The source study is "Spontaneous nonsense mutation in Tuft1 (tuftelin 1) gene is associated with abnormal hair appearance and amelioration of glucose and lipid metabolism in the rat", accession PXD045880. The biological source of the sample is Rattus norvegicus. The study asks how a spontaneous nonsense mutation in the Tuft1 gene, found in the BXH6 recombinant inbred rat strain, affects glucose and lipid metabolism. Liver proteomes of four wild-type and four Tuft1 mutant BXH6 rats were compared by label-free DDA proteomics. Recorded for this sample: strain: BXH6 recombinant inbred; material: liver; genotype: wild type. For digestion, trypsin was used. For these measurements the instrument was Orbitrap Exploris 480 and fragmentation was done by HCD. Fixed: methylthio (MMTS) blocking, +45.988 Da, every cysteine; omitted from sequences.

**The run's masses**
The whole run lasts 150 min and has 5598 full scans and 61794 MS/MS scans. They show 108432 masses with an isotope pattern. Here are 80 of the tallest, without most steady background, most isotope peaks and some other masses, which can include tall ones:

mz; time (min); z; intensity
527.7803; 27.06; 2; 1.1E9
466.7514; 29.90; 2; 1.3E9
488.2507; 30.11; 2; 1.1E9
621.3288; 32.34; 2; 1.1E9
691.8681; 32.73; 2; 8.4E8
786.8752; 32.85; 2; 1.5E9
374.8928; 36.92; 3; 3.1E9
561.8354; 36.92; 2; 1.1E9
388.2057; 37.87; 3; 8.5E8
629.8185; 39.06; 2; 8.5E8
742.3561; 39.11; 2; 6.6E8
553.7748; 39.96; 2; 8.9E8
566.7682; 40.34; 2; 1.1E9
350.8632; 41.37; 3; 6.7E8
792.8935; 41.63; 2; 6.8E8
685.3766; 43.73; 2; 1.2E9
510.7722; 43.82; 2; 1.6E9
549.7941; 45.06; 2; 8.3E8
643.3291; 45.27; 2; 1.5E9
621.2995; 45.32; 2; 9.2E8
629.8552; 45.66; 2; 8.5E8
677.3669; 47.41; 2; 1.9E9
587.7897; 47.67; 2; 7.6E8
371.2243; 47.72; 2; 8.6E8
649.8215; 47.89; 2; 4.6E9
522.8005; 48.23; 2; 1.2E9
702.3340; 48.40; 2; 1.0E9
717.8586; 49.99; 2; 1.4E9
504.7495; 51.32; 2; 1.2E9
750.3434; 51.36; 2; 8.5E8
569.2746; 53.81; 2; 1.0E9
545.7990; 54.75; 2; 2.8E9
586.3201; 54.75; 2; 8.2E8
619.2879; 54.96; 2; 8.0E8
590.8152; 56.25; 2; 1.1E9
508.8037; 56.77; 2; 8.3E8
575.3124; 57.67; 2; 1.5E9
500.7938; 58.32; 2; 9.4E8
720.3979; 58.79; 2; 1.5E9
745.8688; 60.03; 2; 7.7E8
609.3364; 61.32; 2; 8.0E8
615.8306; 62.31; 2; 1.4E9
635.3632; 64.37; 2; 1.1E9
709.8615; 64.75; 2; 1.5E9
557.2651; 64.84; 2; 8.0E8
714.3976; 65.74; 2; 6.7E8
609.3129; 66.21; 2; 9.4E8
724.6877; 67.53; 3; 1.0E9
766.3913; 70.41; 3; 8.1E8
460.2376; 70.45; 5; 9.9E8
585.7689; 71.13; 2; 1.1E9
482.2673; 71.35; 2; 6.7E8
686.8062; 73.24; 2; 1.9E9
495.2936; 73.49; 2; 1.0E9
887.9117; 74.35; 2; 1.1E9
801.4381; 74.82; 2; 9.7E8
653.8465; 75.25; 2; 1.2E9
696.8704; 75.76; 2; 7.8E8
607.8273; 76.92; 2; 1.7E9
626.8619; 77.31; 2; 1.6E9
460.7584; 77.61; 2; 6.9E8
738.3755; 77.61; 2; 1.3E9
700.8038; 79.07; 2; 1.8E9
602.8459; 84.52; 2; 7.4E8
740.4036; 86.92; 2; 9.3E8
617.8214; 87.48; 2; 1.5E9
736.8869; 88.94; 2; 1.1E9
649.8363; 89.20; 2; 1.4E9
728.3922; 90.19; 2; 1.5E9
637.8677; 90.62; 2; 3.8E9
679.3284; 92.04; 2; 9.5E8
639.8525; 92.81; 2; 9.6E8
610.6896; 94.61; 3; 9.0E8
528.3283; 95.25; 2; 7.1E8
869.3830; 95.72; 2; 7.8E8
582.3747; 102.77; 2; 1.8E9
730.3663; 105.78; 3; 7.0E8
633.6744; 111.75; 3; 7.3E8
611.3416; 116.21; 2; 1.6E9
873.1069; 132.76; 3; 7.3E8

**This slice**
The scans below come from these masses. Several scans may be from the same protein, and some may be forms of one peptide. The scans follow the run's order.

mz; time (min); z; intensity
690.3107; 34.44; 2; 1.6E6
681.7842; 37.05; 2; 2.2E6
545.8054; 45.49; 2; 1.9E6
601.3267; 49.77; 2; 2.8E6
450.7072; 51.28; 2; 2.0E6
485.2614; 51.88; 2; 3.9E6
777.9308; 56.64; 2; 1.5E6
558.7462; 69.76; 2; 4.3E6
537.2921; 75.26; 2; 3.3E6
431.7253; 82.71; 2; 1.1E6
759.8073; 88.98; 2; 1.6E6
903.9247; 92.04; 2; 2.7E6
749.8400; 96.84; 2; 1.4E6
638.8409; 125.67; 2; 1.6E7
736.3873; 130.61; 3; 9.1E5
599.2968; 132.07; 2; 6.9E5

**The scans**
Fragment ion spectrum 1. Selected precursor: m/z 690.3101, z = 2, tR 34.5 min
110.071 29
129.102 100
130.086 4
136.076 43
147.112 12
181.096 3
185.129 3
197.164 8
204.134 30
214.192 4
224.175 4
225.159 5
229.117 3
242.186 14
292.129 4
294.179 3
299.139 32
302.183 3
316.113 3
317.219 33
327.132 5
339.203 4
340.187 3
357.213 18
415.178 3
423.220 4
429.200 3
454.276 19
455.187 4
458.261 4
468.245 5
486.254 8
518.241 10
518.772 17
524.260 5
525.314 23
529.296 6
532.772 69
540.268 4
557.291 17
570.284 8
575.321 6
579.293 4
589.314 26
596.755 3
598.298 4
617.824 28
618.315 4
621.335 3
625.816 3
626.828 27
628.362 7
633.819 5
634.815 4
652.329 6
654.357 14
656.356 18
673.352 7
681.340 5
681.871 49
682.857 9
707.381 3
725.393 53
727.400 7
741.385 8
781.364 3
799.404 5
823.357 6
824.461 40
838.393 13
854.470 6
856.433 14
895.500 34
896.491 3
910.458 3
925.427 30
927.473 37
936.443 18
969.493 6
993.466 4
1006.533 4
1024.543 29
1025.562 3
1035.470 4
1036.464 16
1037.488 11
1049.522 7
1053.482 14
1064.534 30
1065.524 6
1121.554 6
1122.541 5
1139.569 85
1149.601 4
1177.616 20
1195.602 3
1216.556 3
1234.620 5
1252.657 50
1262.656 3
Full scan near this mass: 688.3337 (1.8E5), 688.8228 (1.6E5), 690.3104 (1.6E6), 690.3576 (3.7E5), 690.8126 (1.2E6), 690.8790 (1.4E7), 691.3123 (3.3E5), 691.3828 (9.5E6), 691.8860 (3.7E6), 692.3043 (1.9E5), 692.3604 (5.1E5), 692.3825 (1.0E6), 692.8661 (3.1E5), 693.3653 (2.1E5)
Rank 1: YYQSGETQEFK (probable)
From: a variant or close relative of Complement factor H (Cfh, Q91YB6)
What each peak is: y_1-H2O = 129.10 | Imm-Y = 136.08 | a_2 = 299.14 | y_8 = 925.43 | y_9-NH3 = 1036.46 | y_9 = 1053.48 | y_7 = 838.39 | y_1 = 147.11 | y_9-H2O++ = 518.24 | y_5 = 652.33 | b_2 = 327.13 | y_9-H2O = 1035.47 | y_1-NH3 = 130.09 | y_3 = 423.22 | b_3 = 455.19 | y_10 = 1216.56 | y_6 = 781.36 | y_2 = 294.18
Another precursor seems to contribute: KLDEAVAEAHLGK/2 at m/z 690.88, with y_2 = 204.13 | b_2 = 242.19 | y_3 = 317.22 | b_3 = 357.21 | y_4 = 454.28 | b_4 = 486.25 | y_5 = 525.31 | b_5 = 557.29 | y_6 = 654.36 | b_6 = 656.36 | y_7 = 725.39 | b_7 = 727.40 | y_8 = 824.46 | b_8 = 856.43 | y_9 = 895.50 | b_9 = 927.47 | y_10 = 1024.54 | b_10 = 1064.53 | y_11 = 1139.57 | b_11 = 1177.62 | y_12 = 1252.66

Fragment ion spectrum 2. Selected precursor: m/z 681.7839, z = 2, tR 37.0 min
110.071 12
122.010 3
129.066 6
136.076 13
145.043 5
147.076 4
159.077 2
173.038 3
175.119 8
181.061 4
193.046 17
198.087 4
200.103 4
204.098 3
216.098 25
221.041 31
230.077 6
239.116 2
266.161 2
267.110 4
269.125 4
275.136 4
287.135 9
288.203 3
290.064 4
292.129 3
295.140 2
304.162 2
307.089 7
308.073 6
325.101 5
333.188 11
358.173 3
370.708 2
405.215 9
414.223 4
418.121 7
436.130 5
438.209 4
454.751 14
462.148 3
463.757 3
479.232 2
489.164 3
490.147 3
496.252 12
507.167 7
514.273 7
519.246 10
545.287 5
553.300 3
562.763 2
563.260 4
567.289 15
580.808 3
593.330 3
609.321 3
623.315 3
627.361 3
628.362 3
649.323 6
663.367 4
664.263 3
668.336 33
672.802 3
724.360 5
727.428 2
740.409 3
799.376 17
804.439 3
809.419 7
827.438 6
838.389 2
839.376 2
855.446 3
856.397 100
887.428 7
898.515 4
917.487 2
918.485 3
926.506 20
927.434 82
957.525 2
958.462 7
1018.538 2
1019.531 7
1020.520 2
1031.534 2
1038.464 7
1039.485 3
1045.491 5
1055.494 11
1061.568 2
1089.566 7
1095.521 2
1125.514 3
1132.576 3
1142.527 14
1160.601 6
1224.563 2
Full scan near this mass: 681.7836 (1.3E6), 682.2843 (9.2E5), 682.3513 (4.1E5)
Rank 1: CASQAGMTAYGTR (secure)
From: Calponin-3 (Cnn3, P37397)
What each peak is: y_8 = 856.40 | y_9 = 927.43 | y_6 = 668.34 | b_2 = 221.04 | SQ internal = 216.10 | a_2 = 193.05 | y_7 = 799.38 | y_5 = 567.29 | y_11 = 1142.53 | Imm-Y = 136.08 | y_4 = 496.25 | y_10 = 1055.49 | y_3 = 333.19 | y_10-H2O++ = 519.25 | ASQ internal = 287.14 | y_1 = 175.12 | b_4-H2O = 418.12 | y_10-NH3 = 1038.46 | b_5 = 507.17 | b_3 = 308.07 | AG internal = 129.07 | b_4 = 436.13 | QA internal = 200.10 | SQ-H2O internal = 198.09 | ASQ-H2O internal = 269.13 | b_3-H2O = 290.06 | a_1 = 122.01 | AYG internal = 292.13 | b_5-NH3 = 490.15 | ASQA internal = 358.17 | AS internal = 159.08 | y_8-H2O = 838.39 | y_11-H2O++ = 562.76 | y_8-NH3 = 839.38
Another precursor seems to contribute: SGSSSAYTGYVER/2 at m/z 682.31, with y_2 = 304.16 | y_5 = 623.32 | y_6 = 724.36 | y_7 = 887.43 | y_8 = 958.46 | y_9 = 1045.49

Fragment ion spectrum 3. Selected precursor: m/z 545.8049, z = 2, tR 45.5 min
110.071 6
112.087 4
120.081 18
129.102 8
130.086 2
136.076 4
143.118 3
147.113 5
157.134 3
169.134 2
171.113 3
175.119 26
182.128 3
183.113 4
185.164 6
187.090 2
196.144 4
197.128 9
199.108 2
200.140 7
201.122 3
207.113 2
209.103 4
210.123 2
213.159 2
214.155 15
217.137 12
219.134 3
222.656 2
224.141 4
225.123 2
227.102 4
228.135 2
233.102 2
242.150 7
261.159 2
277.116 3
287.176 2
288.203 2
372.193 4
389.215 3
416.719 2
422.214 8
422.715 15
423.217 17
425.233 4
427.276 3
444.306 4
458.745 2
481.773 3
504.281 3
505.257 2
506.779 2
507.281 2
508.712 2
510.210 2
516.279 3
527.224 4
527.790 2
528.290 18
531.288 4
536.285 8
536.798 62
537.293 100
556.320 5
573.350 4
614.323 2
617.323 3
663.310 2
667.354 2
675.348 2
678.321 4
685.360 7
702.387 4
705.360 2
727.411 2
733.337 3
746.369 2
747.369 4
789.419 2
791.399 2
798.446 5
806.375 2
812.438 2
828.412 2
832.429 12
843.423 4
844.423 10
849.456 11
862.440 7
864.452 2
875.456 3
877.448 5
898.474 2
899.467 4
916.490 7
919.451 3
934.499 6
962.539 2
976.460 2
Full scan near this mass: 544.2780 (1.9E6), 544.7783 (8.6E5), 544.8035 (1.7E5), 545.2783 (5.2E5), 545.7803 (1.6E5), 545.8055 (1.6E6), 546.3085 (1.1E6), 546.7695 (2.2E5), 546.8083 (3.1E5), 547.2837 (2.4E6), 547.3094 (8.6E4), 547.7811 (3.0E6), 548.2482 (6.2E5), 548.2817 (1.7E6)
Rank 1: QLFEELRR (secure)
From: Pyruvate kinase PKLR (Pklr, P12928)
What each peak is: p-NH3++ = 537.29 | p-H2O++ = 536.80 | y_1 = 175.12 | Imm-F = 120.08 | a_2 = 214.16 | y_6-NH3 = 832.43 | y_6 = 849.46 | b_7 = 916.49 | y_5-NH3 = 685.36 | b_2 = 242.15 | y_4-NH3 = 556.32 | b_2-H2O = 224.14 | y_4 = 573.35 | y_6++ = 425.23 | b_7-NH3 = 899.47 | y_5 = 702.39 | b_3-NH3 = 372.19 | y_3 = 444.31 | Imm-R-NH3 = 112.09 | y_7++ = 481.77 | b_3 = 389.22 | FE internal = 277.12 | y_3-NH3 = 427.28 | y_4++ = 287.18 | b_7++ = 458.75 | b_2-NH3 = 225.12 | y_6-NH3++ = 416.72 | y_7 = 962.54 | b_7-H2O = 898.47 | LF internal = 261.16

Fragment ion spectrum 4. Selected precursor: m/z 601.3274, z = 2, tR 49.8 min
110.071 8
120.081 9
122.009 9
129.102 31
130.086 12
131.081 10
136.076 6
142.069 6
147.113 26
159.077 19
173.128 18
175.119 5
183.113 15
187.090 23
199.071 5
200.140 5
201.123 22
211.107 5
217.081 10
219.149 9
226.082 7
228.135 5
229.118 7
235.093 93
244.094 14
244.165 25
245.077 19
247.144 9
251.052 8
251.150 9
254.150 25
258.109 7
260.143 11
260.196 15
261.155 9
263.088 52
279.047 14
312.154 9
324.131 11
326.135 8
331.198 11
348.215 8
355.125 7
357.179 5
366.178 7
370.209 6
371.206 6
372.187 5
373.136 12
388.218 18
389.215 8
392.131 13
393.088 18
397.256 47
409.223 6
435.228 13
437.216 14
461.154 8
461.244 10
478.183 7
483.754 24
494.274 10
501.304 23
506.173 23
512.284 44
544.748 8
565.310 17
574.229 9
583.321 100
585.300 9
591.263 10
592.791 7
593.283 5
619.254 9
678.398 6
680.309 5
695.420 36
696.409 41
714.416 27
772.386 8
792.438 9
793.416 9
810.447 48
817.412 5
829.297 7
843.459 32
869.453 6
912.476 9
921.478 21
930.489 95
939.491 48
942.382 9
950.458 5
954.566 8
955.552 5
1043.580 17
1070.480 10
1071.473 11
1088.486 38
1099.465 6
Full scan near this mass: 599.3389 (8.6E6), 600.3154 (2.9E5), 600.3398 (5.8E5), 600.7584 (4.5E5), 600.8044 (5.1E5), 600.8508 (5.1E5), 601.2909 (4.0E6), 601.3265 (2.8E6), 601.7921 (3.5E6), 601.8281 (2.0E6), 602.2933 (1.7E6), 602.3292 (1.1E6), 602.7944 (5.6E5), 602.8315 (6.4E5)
Rank 1: ASLSENVLGSPK (secure)
From: Solute carrier family 35 member A1 (Slc35a1, A0A0G2JZH4)
What each peak is: y_9 = 930.49 | y_7-H2O = 696.41 | y_8 = 843.46 | y_1-H2O = 129.10 | y_7 = 714.42 | y_1 = 147.11 | y_2 = 244.17 | b_3-H2O = 254.15 | y_5 = 501.30 | b_2 = 159.08 | y_4 = 388.22 | y_10 = 1043.58 | y_1-NH3 = 130.09 | y_3 = 331.20 | a_2 = 131.08 | y_9-H2O = 912.48 | y_4-H2O = 370.21

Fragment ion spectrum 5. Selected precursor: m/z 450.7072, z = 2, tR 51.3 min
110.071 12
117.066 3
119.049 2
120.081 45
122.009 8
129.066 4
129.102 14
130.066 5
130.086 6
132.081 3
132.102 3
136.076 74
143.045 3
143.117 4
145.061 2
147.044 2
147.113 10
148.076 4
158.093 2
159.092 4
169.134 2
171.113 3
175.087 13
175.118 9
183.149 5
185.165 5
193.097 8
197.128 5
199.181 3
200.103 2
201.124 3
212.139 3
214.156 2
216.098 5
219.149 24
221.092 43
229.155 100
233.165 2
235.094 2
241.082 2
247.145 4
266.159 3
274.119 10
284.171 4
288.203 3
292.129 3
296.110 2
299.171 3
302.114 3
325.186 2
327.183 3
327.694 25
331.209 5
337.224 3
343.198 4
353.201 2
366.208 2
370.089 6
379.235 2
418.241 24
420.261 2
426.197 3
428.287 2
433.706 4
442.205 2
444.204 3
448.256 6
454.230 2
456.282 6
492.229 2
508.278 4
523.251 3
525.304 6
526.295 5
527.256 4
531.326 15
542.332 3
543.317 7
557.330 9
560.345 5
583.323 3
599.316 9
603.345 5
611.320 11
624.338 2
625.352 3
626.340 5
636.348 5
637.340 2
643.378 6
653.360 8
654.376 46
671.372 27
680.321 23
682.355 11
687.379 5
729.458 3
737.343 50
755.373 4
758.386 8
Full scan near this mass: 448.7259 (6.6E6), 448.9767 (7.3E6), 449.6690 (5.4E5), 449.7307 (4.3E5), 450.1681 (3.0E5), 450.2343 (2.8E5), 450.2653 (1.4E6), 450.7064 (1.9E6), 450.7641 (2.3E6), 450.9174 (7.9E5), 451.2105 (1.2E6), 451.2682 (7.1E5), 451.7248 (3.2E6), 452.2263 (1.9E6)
Rank 1: YGCLSGVR (secure)
From: Protein RCC2 (Rcc2, F1LVV4)
What each peak is: Imm-Y = 136.08 | y_7 = 737.34 | b_2 = 221.09 | y_4 = 418.24 | y_6 = 680.32 | y_5 = 531.33 | y_1 = 175.12 | a_2 = 193.10 | b_3 = 370.09 | y_3 = 331.21 | y_1-NH3 = 158.09

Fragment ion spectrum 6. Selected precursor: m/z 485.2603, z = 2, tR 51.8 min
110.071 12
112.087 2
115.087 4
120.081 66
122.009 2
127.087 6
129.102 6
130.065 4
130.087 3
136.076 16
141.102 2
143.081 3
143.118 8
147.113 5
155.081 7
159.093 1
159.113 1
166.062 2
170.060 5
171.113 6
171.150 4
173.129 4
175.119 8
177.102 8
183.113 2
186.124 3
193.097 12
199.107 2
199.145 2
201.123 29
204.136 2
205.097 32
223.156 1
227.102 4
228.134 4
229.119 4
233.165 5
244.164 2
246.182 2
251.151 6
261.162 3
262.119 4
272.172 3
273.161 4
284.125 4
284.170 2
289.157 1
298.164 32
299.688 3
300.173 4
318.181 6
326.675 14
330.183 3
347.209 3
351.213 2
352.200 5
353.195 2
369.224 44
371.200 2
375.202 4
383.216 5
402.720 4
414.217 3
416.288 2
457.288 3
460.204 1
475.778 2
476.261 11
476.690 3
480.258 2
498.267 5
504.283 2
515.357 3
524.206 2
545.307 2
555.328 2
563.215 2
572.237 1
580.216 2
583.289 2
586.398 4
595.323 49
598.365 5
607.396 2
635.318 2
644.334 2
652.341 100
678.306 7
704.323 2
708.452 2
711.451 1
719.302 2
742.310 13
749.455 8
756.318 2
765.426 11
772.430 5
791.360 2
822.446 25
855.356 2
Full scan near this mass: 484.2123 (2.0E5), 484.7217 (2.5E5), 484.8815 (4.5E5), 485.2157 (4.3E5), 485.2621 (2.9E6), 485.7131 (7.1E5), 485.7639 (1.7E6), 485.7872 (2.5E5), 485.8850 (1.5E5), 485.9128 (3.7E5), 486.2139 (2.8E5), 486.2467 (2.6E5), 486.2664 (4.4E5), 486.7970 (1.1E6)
Rank 1: FGLGPEPPR (secure)
From: Acyl-coenzyme A diphosphatase NUDT19 (Nudt19, Q6AYD9)
What each peak is: y_6 = 652.34 | Imm-F = 120.08 | y_5 = 595.32 | y_3 = 369.22 | y_5++ = 298.16 | b_2 = 205.10 | y_8 = 822.45 | y_6++ = 326.68 | p-H2O++ = 476.26 | y_7 = 765.43 | GL-CO internal = 143.12 | a_2 = 177.10 | y_1 = 175.12 | GP internal = 155.08 | b_3 = 318.18 | GL internal = 171.11 | GP-CO internal = 127.09 | y_4 = 498.27 | y_3-NH3 = 352.20 | y_7++ = 383.22 | PE internal = 227.10 | GPE internal = 284.13 | b_4 = 375.20 | GLG internal = 228.13 | y_8-H2O++ = 402.72 | b_3-H2O = 300.17 | y_2 = 272.17 | a_4 = 347.21 | y_6-NH3 = 635.32 | PE-CO internal = 199.11 | y_3-H2O = 351.21 | Imm-R-NH3 = 112.09 | y_4-H2O = 480.26 | b_6-H2O = 583.29 | y_5-H2O++ = 289.16

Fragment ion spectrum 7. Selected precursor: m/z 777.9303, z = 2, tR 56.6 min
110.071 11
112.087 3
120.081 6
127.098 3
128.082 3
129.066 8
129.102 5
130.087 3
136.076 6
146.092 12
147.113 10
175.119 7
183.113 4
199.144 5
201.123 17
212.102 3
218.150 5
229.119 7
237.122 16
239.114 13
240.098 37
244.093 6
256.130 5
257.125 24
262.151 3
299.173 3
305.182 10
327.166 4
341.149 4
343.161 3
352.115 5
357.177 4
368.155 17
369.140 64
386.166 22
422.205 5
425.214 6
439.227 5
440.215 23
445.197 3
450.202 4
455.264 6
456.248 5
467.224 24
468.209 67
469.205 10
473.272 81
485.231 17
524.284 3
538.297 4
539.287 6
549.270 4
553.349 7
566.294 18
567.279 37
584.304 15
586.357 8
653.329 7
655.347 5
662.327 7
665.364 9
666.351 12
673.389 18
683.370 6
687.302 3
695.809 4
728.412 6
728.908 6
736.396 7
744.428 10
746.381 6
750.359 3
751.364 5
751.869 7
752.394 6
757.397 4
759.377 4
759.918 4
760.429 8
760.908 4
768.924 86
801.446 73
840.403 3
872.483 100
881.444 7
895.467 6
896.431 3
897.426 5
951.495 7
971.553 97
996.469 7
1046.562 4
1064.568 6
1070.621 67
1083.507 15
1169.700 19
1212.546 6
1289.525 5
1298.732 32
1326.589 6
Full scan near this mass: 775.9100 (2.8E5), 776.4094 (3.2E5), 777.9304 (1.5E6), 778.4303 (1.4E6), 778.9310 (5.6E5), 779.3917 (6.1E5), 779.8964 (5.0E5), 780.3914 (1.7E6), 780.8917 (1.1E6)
Rank 1: QQEVVVAGASLPASAK (secure)
From: Golgi resident protein GCP60 (Acbd3, A6JGH4)
What each peak is: y_10 = 872.48 | y_11 = 971.55 | p-H2O++ = 768.92 | y_5 = 473.27 | y_9 = 801.45 | y_12 = 1070.62 | b_4-NH3 = 468.21 | b_3-NH3 = 369.14 | b_5-NH3 = 567.28 | b_2-NH3 = 240.10 | y_14 = 1298.73 | b_2 = 257.13 | b_4-H2O = 467.22 | b_3 = 386.17 | y_7 = 673.39 | b_5-H2O = 566.29 | b_4 = 485.23 | y_2-NH3 = 201.12 | b_3-H2O = 368.16 | b_5 = 584.30 | b_2-H2O = 239.11 | b_6-NH3 = 666.35 | y_8 = 744.43 | y_1 = 147.11 | y_3 = 305.18 | b_6-H2O = 665.36 | y_6 = 586.36 | AG internal = 129.07 | b_7-H2O = 736.40 | EV internal = 229.12 | b_10-H2O = 951.50 | b_11-H2O = 1064.57 | y_5-H2O = 455.26 | b_6 = 683.37 | y_1-H2O = 129.10 | y_2 = 218.15 | VV internal = 199.14 | PAS internal = 256.13 | y_5-NH3 = 456.25 | QEV internal = 357.18 | PASA internal = 327.17 | VAGA internal = 299.17 | y_1-NH3 = 130.09

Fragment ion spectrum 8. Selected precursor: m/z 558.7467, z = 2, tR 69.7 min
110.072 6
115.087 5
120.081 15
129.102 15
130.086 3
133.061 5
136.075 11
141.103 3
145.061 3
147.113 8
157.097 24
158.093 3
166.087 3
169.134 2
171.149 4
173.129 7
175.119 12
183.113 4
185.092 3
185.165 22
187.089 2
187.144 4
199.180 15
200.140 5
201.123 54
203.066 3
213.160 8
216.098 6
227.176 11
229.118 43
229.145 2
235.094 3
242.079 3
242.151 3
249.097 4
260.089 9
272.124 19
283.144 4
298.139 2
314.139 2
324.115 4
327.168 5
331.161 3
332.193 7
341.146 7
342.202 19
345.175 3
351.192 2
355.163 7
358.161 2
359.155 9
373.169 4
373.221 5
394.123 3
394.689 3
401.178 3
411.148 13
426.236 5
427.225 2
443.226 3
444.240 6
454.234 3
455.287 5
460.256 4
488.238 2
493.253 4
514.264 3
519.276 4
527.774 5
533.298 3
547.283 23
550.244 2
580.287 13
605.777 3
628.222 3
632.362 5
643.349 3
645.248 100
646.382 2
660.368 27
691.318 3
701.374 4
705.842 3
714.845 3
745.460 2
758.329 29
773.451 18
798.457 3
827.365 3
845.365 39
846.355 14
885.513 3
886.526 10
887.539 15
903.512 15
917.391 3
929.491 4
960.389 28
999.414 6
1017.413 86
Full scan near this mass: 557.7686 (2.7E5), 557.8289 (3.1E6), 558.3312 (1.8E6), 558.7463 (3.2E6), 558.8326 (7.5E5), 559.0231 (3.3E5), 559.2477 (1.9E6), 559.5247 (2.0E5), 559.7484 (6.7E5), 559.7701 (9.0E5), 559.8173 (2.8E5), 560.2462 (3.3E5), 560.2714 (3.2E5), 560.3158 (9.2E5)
Rank 1: VGDSLSFSCR (secure)
From: Complement factor H (Cfh, Q91YB6)
What each peak is: y_5 = 645.25 | y_9 = 1017.41 | SL internal = 201.12 | y_7 = 845.37 | y_6 = 758.33 | y_8 = 960.39 | b_2 = 157.10 | b_3 = 272.12 | a_2 = 129.10 | Imm-F = 120.08 | y_3 = 411.15 | y_1 = 175.12 | b_4 = 359.16 | GDS internal = 260.09 | SL-CO internal = 173.13 | b_4-H2O = 341.15 | y_9-H2O = 999.41 | GDSL internal = 373.17 | SL-H2O internal = 183.11 | y_2 = 324.12 | DS internal = 203.07 | a_4 = 331.16 | y_1-NH3 = 158.09 | y_5-NH3 = 628.22 | GDS-H2O internal = 242.08 | b_5-H2O = 454.23 | y_3-NH3 = 394.12
Another precursor seems to contribute: DILLISQNAK/2 at m/z 557.83, with y_1 = 147.11 | b_2 = 229.12 | y_3 = 332.19 | b_3 = 342.20 | b_4 = 455.29 | y_5 = 547.28 | y_6 = 660.37 | y_7 = 773.45

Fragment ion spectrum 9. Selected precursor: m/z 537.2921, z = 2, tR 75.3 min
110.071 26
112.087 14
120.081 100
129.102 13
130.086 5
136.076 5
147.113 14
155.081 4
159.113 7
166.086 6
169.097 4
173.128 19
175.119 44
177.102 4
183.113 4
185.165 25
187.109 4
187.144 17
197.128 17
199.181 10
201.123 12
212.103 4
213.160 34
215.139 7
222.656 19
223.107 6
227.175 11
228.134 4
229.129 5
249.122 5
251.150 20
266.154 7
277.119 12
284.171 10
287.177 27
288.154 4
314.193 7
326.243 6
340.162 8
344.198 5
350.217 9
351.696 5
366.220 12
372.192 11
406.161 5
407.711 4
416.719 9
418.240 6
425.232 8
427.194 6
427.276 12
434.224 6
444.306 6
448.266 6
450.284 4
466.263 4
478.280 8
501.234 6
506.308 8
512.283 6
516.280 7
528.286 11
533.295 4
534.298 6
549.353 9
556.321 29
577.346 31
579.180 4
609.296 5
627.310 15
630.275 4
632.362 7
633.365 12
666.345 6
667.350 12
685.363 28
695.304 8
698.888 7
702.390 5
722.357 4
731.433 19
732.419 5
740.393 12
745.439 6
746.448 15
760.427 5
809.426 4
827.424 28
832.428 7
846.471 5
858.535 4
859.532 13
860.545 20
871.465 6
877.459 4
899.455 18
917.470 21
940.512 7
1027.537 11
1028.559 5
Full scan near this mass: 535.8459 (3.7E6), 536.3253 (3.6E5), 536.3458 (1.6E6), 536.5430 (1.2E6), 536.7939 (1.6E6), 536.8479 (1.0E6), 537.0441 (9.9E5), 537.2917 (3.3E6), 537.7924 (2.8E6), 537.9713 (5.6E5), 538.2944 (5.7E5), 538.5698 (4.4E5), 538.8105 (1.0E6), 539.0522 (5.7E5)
Against scan 3, this peptide measures about 17.03 Da lighter. The peaks in common include that scan's y_1, y_3, y_4++, y_5 and y_6++. Shifted by that mass: that scan's b_3 to 372.19, b_7 to 899.46.
Rank 1: [Gln->pyro-Glu]-QLFEELRR (secure)
From: Pyruvate kinase PKLR (Pklr, P12928)
What each peak is: Imm-F = 120.08 | y_1 = 175.12 | y_4-NH3 = 556.32 | y_5-NH3 = 685.36 | y_4++ = 287.18 | b_7 = 899.46 | a_2 = 197.13 | Imm-R-NH3 = 112.09 | y_3-NH3 = 427.28 | b_3 = 372.19 | p-H2O++ = 528.29 | y_6-NH3++ = 416.72 | y_6++ = 425.23 | y_6-NH3 = 832.43 | y_2-NH3 = 314.19 | y_3 = 444.31 | a_7 = 871.47 | b_4 = 501.23 | y_5 = 702.39 | y_5++ = 351.70 | a_3 = 344.20 | FEE internal = 406.16 | b_5 = 630.28
Another precursor seems to contribute: VLILVVSAEK/2 at m/z 535.85, with y_1 = 147.11 | b_2 = 213.16 | b_3 = 326.24 | y_4 = 434.22 | y_5 = 533.30 | y_6 = 632.36 | y_8 = 858.54

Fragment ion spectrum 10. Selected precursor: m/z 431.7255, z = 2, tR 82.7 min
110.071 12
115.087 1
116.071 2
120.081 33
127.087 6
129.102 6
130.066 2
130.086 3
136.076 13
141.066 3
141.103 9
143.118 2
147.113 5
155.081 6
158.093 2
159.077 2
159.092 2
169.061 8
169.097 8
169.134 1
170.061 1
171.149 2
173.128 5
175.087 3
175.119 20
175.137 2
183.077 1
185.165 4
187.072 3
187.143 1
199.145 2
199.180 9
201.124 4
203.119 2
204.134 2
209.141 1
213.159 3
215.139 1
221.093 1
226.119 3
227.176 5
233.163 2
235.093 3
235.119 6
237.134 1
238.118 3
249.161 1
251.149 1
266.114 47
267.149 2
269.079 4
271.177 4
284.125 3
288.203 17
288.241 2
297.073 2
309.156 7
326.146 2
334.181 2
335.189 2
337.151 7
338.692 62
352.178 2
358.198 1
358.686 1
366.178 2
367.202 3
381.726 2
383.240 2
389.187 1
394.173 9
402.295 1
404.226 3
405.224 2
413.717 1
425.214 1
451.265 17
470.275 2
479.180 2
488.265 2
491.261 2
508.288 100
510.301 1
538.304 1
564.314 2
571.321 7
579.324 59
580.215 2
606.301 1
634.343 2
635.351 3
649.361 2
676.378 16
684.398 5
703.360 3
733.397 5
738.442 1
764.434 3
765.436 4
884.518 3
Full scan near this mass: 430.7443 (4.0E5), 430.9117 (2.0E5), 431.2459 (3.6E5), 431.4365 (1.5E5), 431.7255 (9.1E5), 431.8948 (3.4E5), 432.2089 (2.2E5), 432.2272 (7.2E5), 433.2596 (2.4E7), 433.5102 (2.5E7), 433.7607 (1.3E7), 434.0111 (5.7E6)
Rank 1: EGPAGYLR (secure)
From: a variant or close relative of Pyruvate kinase PKLR (Pklr, P12928)
What each peak is: y_4 = 508.29 | y_6++ = 338.69 | y_5 = 579.32 | b_3-H2O = 266.11 | y_1 = 175.12 | y_2 = 288.20 | y_3 = 451.27 | y_6 = 676.38 | Imm-Y = 136.08 | PA-CO internal = 141.10 | b_5-H2O = 394.17 | b_2-H2O = 169.06 | PA internal = 169.10 | b_4-H2O = 337.15 | GP-CO internal = 127.09 | GP internal = 155.08 | y_7 = 733.40 | y_2-NH3 = 271.18 | y_7++ = 367.20 | GPA internal = 226.12 | b_2 = 187.07 | b_3 = 284.13 | y_1-NH3 = 158.09 | a_2 = 159.08 | y_4-NH3 = 491.26 | y_7-NH3++ = 358.69 | GY internal = 221.09

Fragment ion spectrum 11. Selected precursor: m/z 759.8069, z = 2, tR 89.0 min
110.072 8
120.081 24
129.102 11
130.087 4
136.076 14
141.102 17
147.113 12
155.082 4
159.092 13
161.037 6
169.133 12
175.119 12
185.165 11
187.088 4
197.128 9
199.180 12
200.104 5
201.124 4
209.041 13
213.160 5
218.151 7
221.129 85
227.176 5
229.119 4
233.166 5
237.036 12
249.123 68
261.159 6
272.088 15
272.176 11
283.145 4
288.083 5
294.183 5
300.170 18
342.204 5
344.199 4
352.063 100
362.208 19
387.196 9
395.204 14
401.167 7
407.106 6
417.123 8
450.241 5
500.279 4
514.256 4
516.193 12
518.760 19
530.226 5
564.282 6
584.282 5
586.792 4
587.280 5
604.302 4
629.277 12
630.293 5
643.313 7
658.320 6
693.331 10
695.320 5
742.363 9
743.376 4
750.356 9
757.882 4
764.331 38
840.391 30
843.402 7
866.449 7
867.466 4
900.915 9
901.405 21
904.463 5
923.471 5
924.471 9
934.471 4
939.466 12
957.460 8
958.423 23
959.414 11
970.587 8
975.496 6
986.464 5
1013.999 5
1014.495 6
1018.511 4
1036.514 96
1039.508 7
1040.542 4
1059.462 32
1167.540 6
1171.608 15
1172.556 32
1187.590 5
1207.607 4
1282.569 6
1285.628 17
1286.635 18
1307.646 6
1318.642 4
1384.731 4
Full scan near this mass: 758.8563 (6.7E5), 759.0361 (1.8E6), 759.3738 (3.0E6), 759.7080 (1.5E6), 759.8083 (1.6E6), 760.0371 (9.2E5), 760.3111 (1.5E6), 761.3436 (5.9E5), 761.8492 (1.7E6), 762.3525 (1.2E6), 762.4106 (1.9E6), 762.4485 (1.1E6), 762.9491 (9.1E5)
Rank 1: SCDMPVFENAMTK (secure)
From: Complement factor H (Cfh, Q91YB6)
What each peak is: b_3 = 352.06 | y_9 = 1036.51 | y_7 = 840.39 | Imm-F = 120.08 | y_9++ = 518.76 | a_2 = 209.04 | y_8 = 939.47 | y_1 = 147.11 | b_2 = 237.04 | y_1-H2O = 129.10 | y_6 = 693.33 | y_10 = 1167.54 | y_5 = 564.28 | PVFENA internal = 658.32 | y_11 = 1282.57 | PVFEN internal = 587.28 | y_4 = 450.24 | y_10++ = 584.28 | y_9-H2O = 1018.51 | PVF internal = 344.20 | y_1-NH3 = 130.09

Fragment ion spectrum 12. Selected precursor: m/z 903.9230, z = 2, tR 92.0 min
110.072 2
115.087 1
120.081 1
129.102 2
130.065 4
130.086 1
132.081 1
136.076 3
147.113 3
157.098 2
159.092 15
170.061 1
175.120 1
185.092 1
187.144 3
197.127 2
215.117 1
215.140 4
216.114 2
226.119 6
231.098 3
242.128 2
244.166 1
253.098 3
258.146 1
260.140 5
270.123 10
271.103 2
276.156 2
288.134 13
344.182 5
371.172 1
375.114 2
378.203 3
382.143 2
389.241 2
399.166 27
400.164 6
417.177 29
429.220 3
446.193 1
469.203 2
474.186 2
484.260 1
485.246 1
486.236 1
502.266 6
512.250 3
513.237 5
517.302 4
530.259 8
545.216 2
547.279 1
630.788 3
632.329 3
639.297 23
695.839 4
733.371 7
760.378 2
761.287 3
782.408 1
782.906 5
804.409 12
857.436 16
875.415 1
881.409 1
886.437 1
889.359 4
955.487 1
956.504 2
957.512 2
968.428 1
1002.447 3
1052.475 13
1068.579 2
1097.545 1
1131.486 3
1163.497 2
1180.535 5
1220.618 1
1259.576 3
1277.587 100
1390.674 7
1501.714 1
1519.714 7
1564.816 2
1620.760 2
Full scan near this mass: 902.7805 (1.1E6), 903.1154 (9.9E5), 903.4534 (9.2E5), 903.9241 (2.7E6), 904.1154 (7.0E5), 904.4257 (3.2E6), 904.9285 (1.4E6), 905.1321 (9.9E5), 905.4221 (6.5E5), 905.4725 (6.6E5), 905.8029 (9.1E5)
Rank 1: WTELPQCVATDQLEK (secure)
From: Complement factor H (Cfh, Q91YB6)
What each peak is: y_11 = 1277.59 | b_3 = 417.18 | b_3-H2O = 399.17 | y_11++ = 639.30 | Imm-W = 159.09 | y_9 = 1052.48 | b_2 = 288.13 | y_7 = 804.41 | b_2-H2O = 270.12 | b_4 = 530.26 | y_6 = 733.37 | y_12 = 1390.67 | y_13 = 1519.71 | a_4 = 502.27 | PQ internal = 226.12 | TEL internal = 344.18 | a_2 = 260.14 | y_10 = 1180.54 | y_12++ = 695.84 | y_4 = 517.30 | b_4-H2O = 512.25 | y_5 = 632.33 | TE internal = 231.10 | y_11-H2O = 1259.58 | y_1 = 147.11 | y_11-NH3++ = 630.79 | y_1-H2O = 129.10 | y_14 = 1620.76 | PQC internal = 375.11 | PQCV internal = 474.19 | y_10-NH3 = 1163.50 | y_2 = 276.16 | y_3 = 389.24 | y_13-H2O = 1501.71 | y_2-H2O = 258.15 | y_1-NH3 = 130.09

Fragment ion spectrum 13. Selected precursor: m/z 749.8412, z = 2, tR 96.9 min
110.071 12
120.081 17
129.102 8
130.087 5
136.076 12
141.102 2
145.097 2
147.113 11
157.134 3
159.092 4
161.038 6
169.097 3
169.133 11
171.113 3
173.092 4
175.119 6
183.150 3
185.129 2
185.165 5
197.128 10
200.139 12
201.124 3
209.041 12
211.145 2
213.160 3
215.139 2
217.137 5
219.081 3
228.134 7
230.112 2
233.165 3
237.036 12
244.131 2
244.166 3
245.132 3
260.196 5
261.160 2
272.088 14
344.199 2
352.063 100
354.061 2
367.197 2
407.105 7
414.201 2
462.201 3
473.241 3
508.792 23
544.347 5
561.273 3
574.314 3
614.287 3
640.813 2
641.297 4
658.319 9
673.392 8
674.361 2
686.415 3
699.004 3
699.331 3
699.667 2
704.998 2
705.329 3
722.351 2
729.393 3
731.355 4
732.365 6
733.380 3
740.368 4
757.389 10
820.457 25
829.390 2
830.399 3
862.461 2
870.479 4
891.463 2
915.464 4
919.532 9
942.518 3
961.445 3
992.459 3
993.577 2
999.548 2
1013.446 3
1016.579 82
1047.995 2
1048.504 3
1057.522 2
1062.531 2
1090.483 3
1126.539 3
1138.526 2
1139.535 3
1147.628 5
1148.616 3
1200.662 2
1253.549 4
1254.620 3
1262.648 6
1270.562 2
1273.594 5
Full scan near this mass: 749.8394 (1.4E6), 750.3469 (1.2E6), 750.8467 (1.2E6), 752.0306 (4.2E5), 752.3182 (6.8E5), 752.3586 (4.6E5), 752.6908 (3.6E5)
Rank 1: SCDMPVFENAVIK (secure)
From: a variant or close relative of Complement factor H (Cfh, Q91YB6)
What each peak is: b_3 = 352.06 | y_9 = 1016.58 | y_7 = 820.46 | y_9++ = 508.79 | Imm-F = 120.08 | a_2 = 209.04 | b_2 = 237.04 | PV-CO internal = 169.13 | y_1 = 147.11 | PV internal = 197.13 | PVFENA internal = 658.32 | y_8 = 919.53 | y_1-H2O = 129.10 | y_6 = 673.39 | y_11 = 1262.65 | y_5 = 544.35 | y_1-NH3 = 130.09 | VI-CO internal = 185.17 | y_2 = 260.20 | y_10 = 1147.63 | AV internal = 171.11 | PVFE internal = 473.24 | y_10++ = 574.31 | VI internal = 213.16 | FENA internal = 462.20 | y_9-NH3 = 999.55 | PVF internal = 344.20 | ENAV internal = 414.20

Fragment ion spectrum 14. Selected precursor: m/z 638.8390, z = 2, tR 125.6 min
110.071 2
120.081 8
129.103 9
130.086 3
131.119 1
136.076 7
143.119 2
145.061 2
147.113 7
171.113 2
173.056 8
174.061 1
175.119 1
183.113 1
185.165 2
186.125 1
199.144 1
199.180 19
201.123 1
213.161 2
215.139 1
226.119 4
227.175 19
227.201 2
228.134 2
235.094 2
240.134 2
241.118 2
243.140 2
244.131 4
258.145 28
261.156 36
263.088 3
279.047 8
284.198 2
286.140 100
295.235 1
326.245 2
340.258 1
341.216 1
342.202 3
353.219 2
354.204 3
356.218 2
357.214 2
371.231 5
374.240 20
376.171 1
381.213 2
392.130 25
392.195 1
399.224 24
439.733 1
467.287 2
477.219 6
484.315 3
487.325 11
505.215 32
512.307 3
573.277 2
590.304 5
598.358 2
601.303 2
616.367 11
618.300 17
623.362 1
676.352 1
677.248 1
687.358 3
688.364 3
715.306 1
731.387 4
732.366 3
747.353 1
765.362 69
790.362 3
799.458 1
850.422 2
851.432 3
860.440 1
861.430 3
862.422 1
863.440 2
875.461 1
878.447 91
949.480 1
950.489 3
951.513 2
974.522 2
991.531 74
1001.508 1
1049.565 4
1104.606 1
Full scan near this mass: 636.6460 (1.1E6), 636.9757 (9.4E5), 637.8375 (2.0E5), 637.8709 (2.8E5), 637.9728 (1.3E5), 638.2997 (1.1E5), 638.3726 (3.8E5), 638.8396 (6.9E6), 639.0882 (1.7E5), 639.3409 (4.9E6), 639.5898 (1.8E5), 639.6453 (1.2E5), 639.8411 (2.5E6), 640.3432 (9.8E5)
Rank 1: DGIILCELINK (secure)
From: Calponin-3 (Cnn3, P37397)
What each peak is: b_3 = 286.14 | y_7 = 878.45 | y_8 = 991.53 | y_6 = 765.36 | y_2 = 261.16 | ILCE internal = 505.22 | a_3 = 258.15 | LCE internal = 392.13 | b_4 = 399.22 | y_3 = 374.24 | y_5 = 616.37 | y_4 = 487.33 | y_1-H2O = 129.10 | CE internal = 279.05 | b_2 = 173.06 | y_1 = 147.11 | a_4 = 371.23 | y_2-NH3 = 244.13 | y_7-NH3 = 861.43 | b_5 = 512.31 | y_1-NH3 = 130.09 | a_5 = 484.32 | LC internal = 263.09 | GII internal = 284.20 | ELI internal = 356.22 | GI-CO internal = 143.12 | y_3-NH3 = 357.21 | GI internal = 171.11 | a_2 = 145.06 | y_5-H2O = 598.36 | LC-CO internal = 235.09 | IN internal = 228.13 | b_4-H2O = 381.21 | LIN internal = 341.22 | y_7-H2O = 860.44 | ILC internal = 376.17 | y_9 = 1104.61 | y_6-H2O = 747.35 | IIL internal = 340.26
Another precursor seems to contribute: LLVVYPWTQR/2 at m/z 637.87, with y_1 = 175.12 | b_2 = 227.18 | b_3 = 326.25 | y_4 = 590.30 | y_5 = 687.36 | y_6 = 850.42

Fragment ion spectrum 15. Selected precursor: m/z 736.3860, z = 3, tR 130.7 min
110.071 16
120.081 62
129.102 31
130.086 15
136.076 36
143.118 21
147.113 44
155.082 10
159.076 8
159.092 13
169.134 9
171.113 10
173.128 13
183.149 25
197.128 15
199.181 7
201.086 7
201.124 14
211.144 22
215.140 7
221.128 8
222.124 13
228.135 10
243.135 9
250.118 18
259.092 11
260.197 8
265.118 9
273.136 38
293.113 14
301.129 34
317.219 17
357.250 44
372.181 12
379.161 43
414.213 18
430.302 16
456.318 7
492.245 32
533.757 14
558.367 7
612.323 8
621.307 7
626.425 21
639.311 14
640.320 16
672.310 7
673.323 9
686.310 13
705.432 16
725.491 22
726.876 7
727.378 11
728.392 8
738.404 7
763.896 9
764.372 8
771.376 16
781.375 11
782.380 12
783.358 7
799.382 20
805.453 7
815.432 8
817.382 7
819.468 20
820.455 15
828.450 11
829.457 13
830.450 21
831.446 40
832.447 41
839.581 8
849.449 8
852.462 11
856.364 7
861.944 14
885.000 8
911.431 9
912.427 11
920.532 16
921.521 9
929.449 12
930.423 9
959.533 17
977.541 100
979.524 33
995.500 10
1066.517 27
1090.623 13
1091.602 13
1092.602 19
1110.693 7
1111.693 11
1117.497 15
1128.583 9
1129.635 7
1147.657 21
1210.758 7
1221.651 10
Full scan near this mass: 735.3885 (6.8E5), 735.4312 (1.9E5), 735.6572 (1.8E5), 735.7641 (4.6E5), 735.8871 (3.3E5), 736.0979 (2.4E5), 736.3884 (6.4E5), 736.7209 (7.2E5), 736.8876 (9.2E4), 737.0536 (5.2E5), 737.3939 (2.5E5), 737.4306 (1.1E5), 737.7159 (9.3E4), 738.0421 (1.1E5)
Rank 1: NWIEEVTGMGIGTNFQLGLK (probable)
From: Calponin-3 (Cnn3, P37397)
What each peak is: y_9 = 977.54 | Imm-F = 120.08 | y_1 = 147.11 | a_2 = 273.14 | b_2 = 301.13 | y_1-H2O = 129.10 | y_11 = 1147.66 | y_7 = 819.47 | b_3 = 414.21 | y_3 = 317.22 | y_9-H2O = 959.53 | y_8 = 920.53 | y_6 = 705.43 | y_4 = 430.30 | b_6 = 771.38 | y_1-NH3 = 130.09 | b_10 = 1117.50 | Imm-W = 159.09 | y_10 = 1090.62 | b_8 = 929.45 | b_8-NH3 = 912.43 | GIG internal = 228.14 | b_8-H2O = 911.43 | y_2 = 260.20 | b_5 = 672.31 | y_11-H2O = 1129.64 | y_5 = 558.37

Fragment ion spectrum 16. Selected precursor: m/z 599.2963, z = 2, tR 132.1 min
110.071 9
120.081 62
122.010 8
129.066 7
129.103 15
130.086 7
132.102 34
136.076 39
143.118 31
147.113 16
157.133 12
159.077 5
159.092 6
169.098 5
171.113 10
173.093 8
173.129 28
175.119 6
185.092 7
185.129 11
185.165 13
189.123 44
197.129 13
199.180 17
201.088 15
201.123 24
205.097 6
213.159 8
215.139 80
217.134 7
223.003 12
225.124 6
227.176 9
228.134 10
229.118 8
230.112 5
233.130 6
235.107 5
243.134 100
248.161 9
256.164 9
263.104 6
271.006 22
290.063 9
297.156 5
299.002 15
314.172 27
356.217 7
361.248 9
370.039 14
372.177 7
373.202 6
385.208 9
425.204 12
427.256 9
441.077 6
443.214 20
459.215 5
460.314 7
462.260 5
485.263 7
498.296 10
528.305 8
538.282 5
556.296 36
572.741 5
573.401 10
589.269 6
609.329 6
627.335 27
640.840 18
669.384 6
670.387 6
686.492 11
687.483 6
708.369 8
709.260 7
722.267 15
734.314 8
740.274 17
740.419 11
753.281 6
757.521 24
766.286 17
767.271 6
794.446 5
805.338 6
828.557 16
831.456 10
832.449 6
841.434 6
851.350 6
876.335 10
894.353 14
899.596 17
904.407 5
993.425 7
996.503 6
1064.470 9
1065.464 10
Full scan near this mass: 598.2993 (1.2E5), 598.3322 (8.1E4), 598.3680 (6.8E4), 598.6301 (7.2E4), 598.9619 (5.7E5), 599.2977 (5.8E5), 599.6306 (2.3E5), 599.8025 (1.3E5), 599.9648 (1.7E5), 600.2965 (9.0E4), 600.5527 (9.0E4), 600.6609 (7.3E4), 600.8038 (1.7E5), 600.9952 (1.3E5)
Rank 1: CCAAAIIVLTK (probable)
From: Pyruvate kinase PKLR (Pklr, P12928)
What each peak is: y_7 = 757.52 | a_2 = 271.01 | y_9 = 899.60 | y_8 = 828.56 | y_1 = 147.11 | y_1-H2O = 129.10 | b_2 = 299.00 | b_3 = 370.04 | y_5 = 573.40 | y_3 = 361.25 | y_2 = 248.16 | a_1 = 122.01 | y_4 = 460.31 | y_1-NH3 = 130.09 | b_4 = 441.08

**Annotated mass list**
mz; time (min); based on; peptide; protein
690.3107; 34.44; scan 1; YYQSGETQEFK; a variant or close relative of Cfh
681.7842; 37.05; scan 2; CASQAGMTAYGTR; Cnn3
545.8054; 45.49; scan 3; QLFEELRR; Pklr
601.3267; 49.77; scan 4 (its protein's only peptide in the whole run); ASLSENVLGSPK; Slc35a1 (rests on one peptide)
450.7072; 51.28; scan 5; YGCLSGVR; Rcc2
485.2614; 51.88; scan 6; FGLGPEPPR; Nudt19
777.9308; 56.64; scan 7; QQEVVVAGASLPASAK; Acbd3
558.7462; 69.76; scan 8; VGDSLSFSCR; Cfh
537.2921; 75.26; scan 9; [Gln->pyro-Glu]-QLFEELRR; Pklr
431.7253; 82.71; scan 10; EGPAGYLR; a variant or close relative of Pklr
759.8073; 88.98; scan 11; SCDMPVFENAMTK; Cfh
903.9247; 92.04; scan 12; WTELPQCVATDQLEK; Cfh
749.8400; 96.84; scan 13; SCDMPVFENAVIK; a variant or close relative of Cfh
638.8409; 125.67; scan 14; DGIILCELINK; Cnn3
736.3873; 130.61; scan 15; NWIEEVTGMGIGTNFQLGLK; Cnn3
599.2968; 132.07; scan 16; CCAAAIIVLTK; Pklr

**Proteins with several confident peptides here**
- Scans 1, 8, 11, 12 and 13: 5 peptides of Complement factor H (Cfh, Q91YB6) or of its close relatives.
- Scans 2, 14 and 15: 3 peptides of Calponin-3 (Cnn3, P37397). These scans cover residues 34-64 and 173-185 of its 330 residues.
- Scans 3, 9, 10 and 16: 3 peptides of Pyruvate kinase PKLR (Pklr, P12928) or of its close relatives.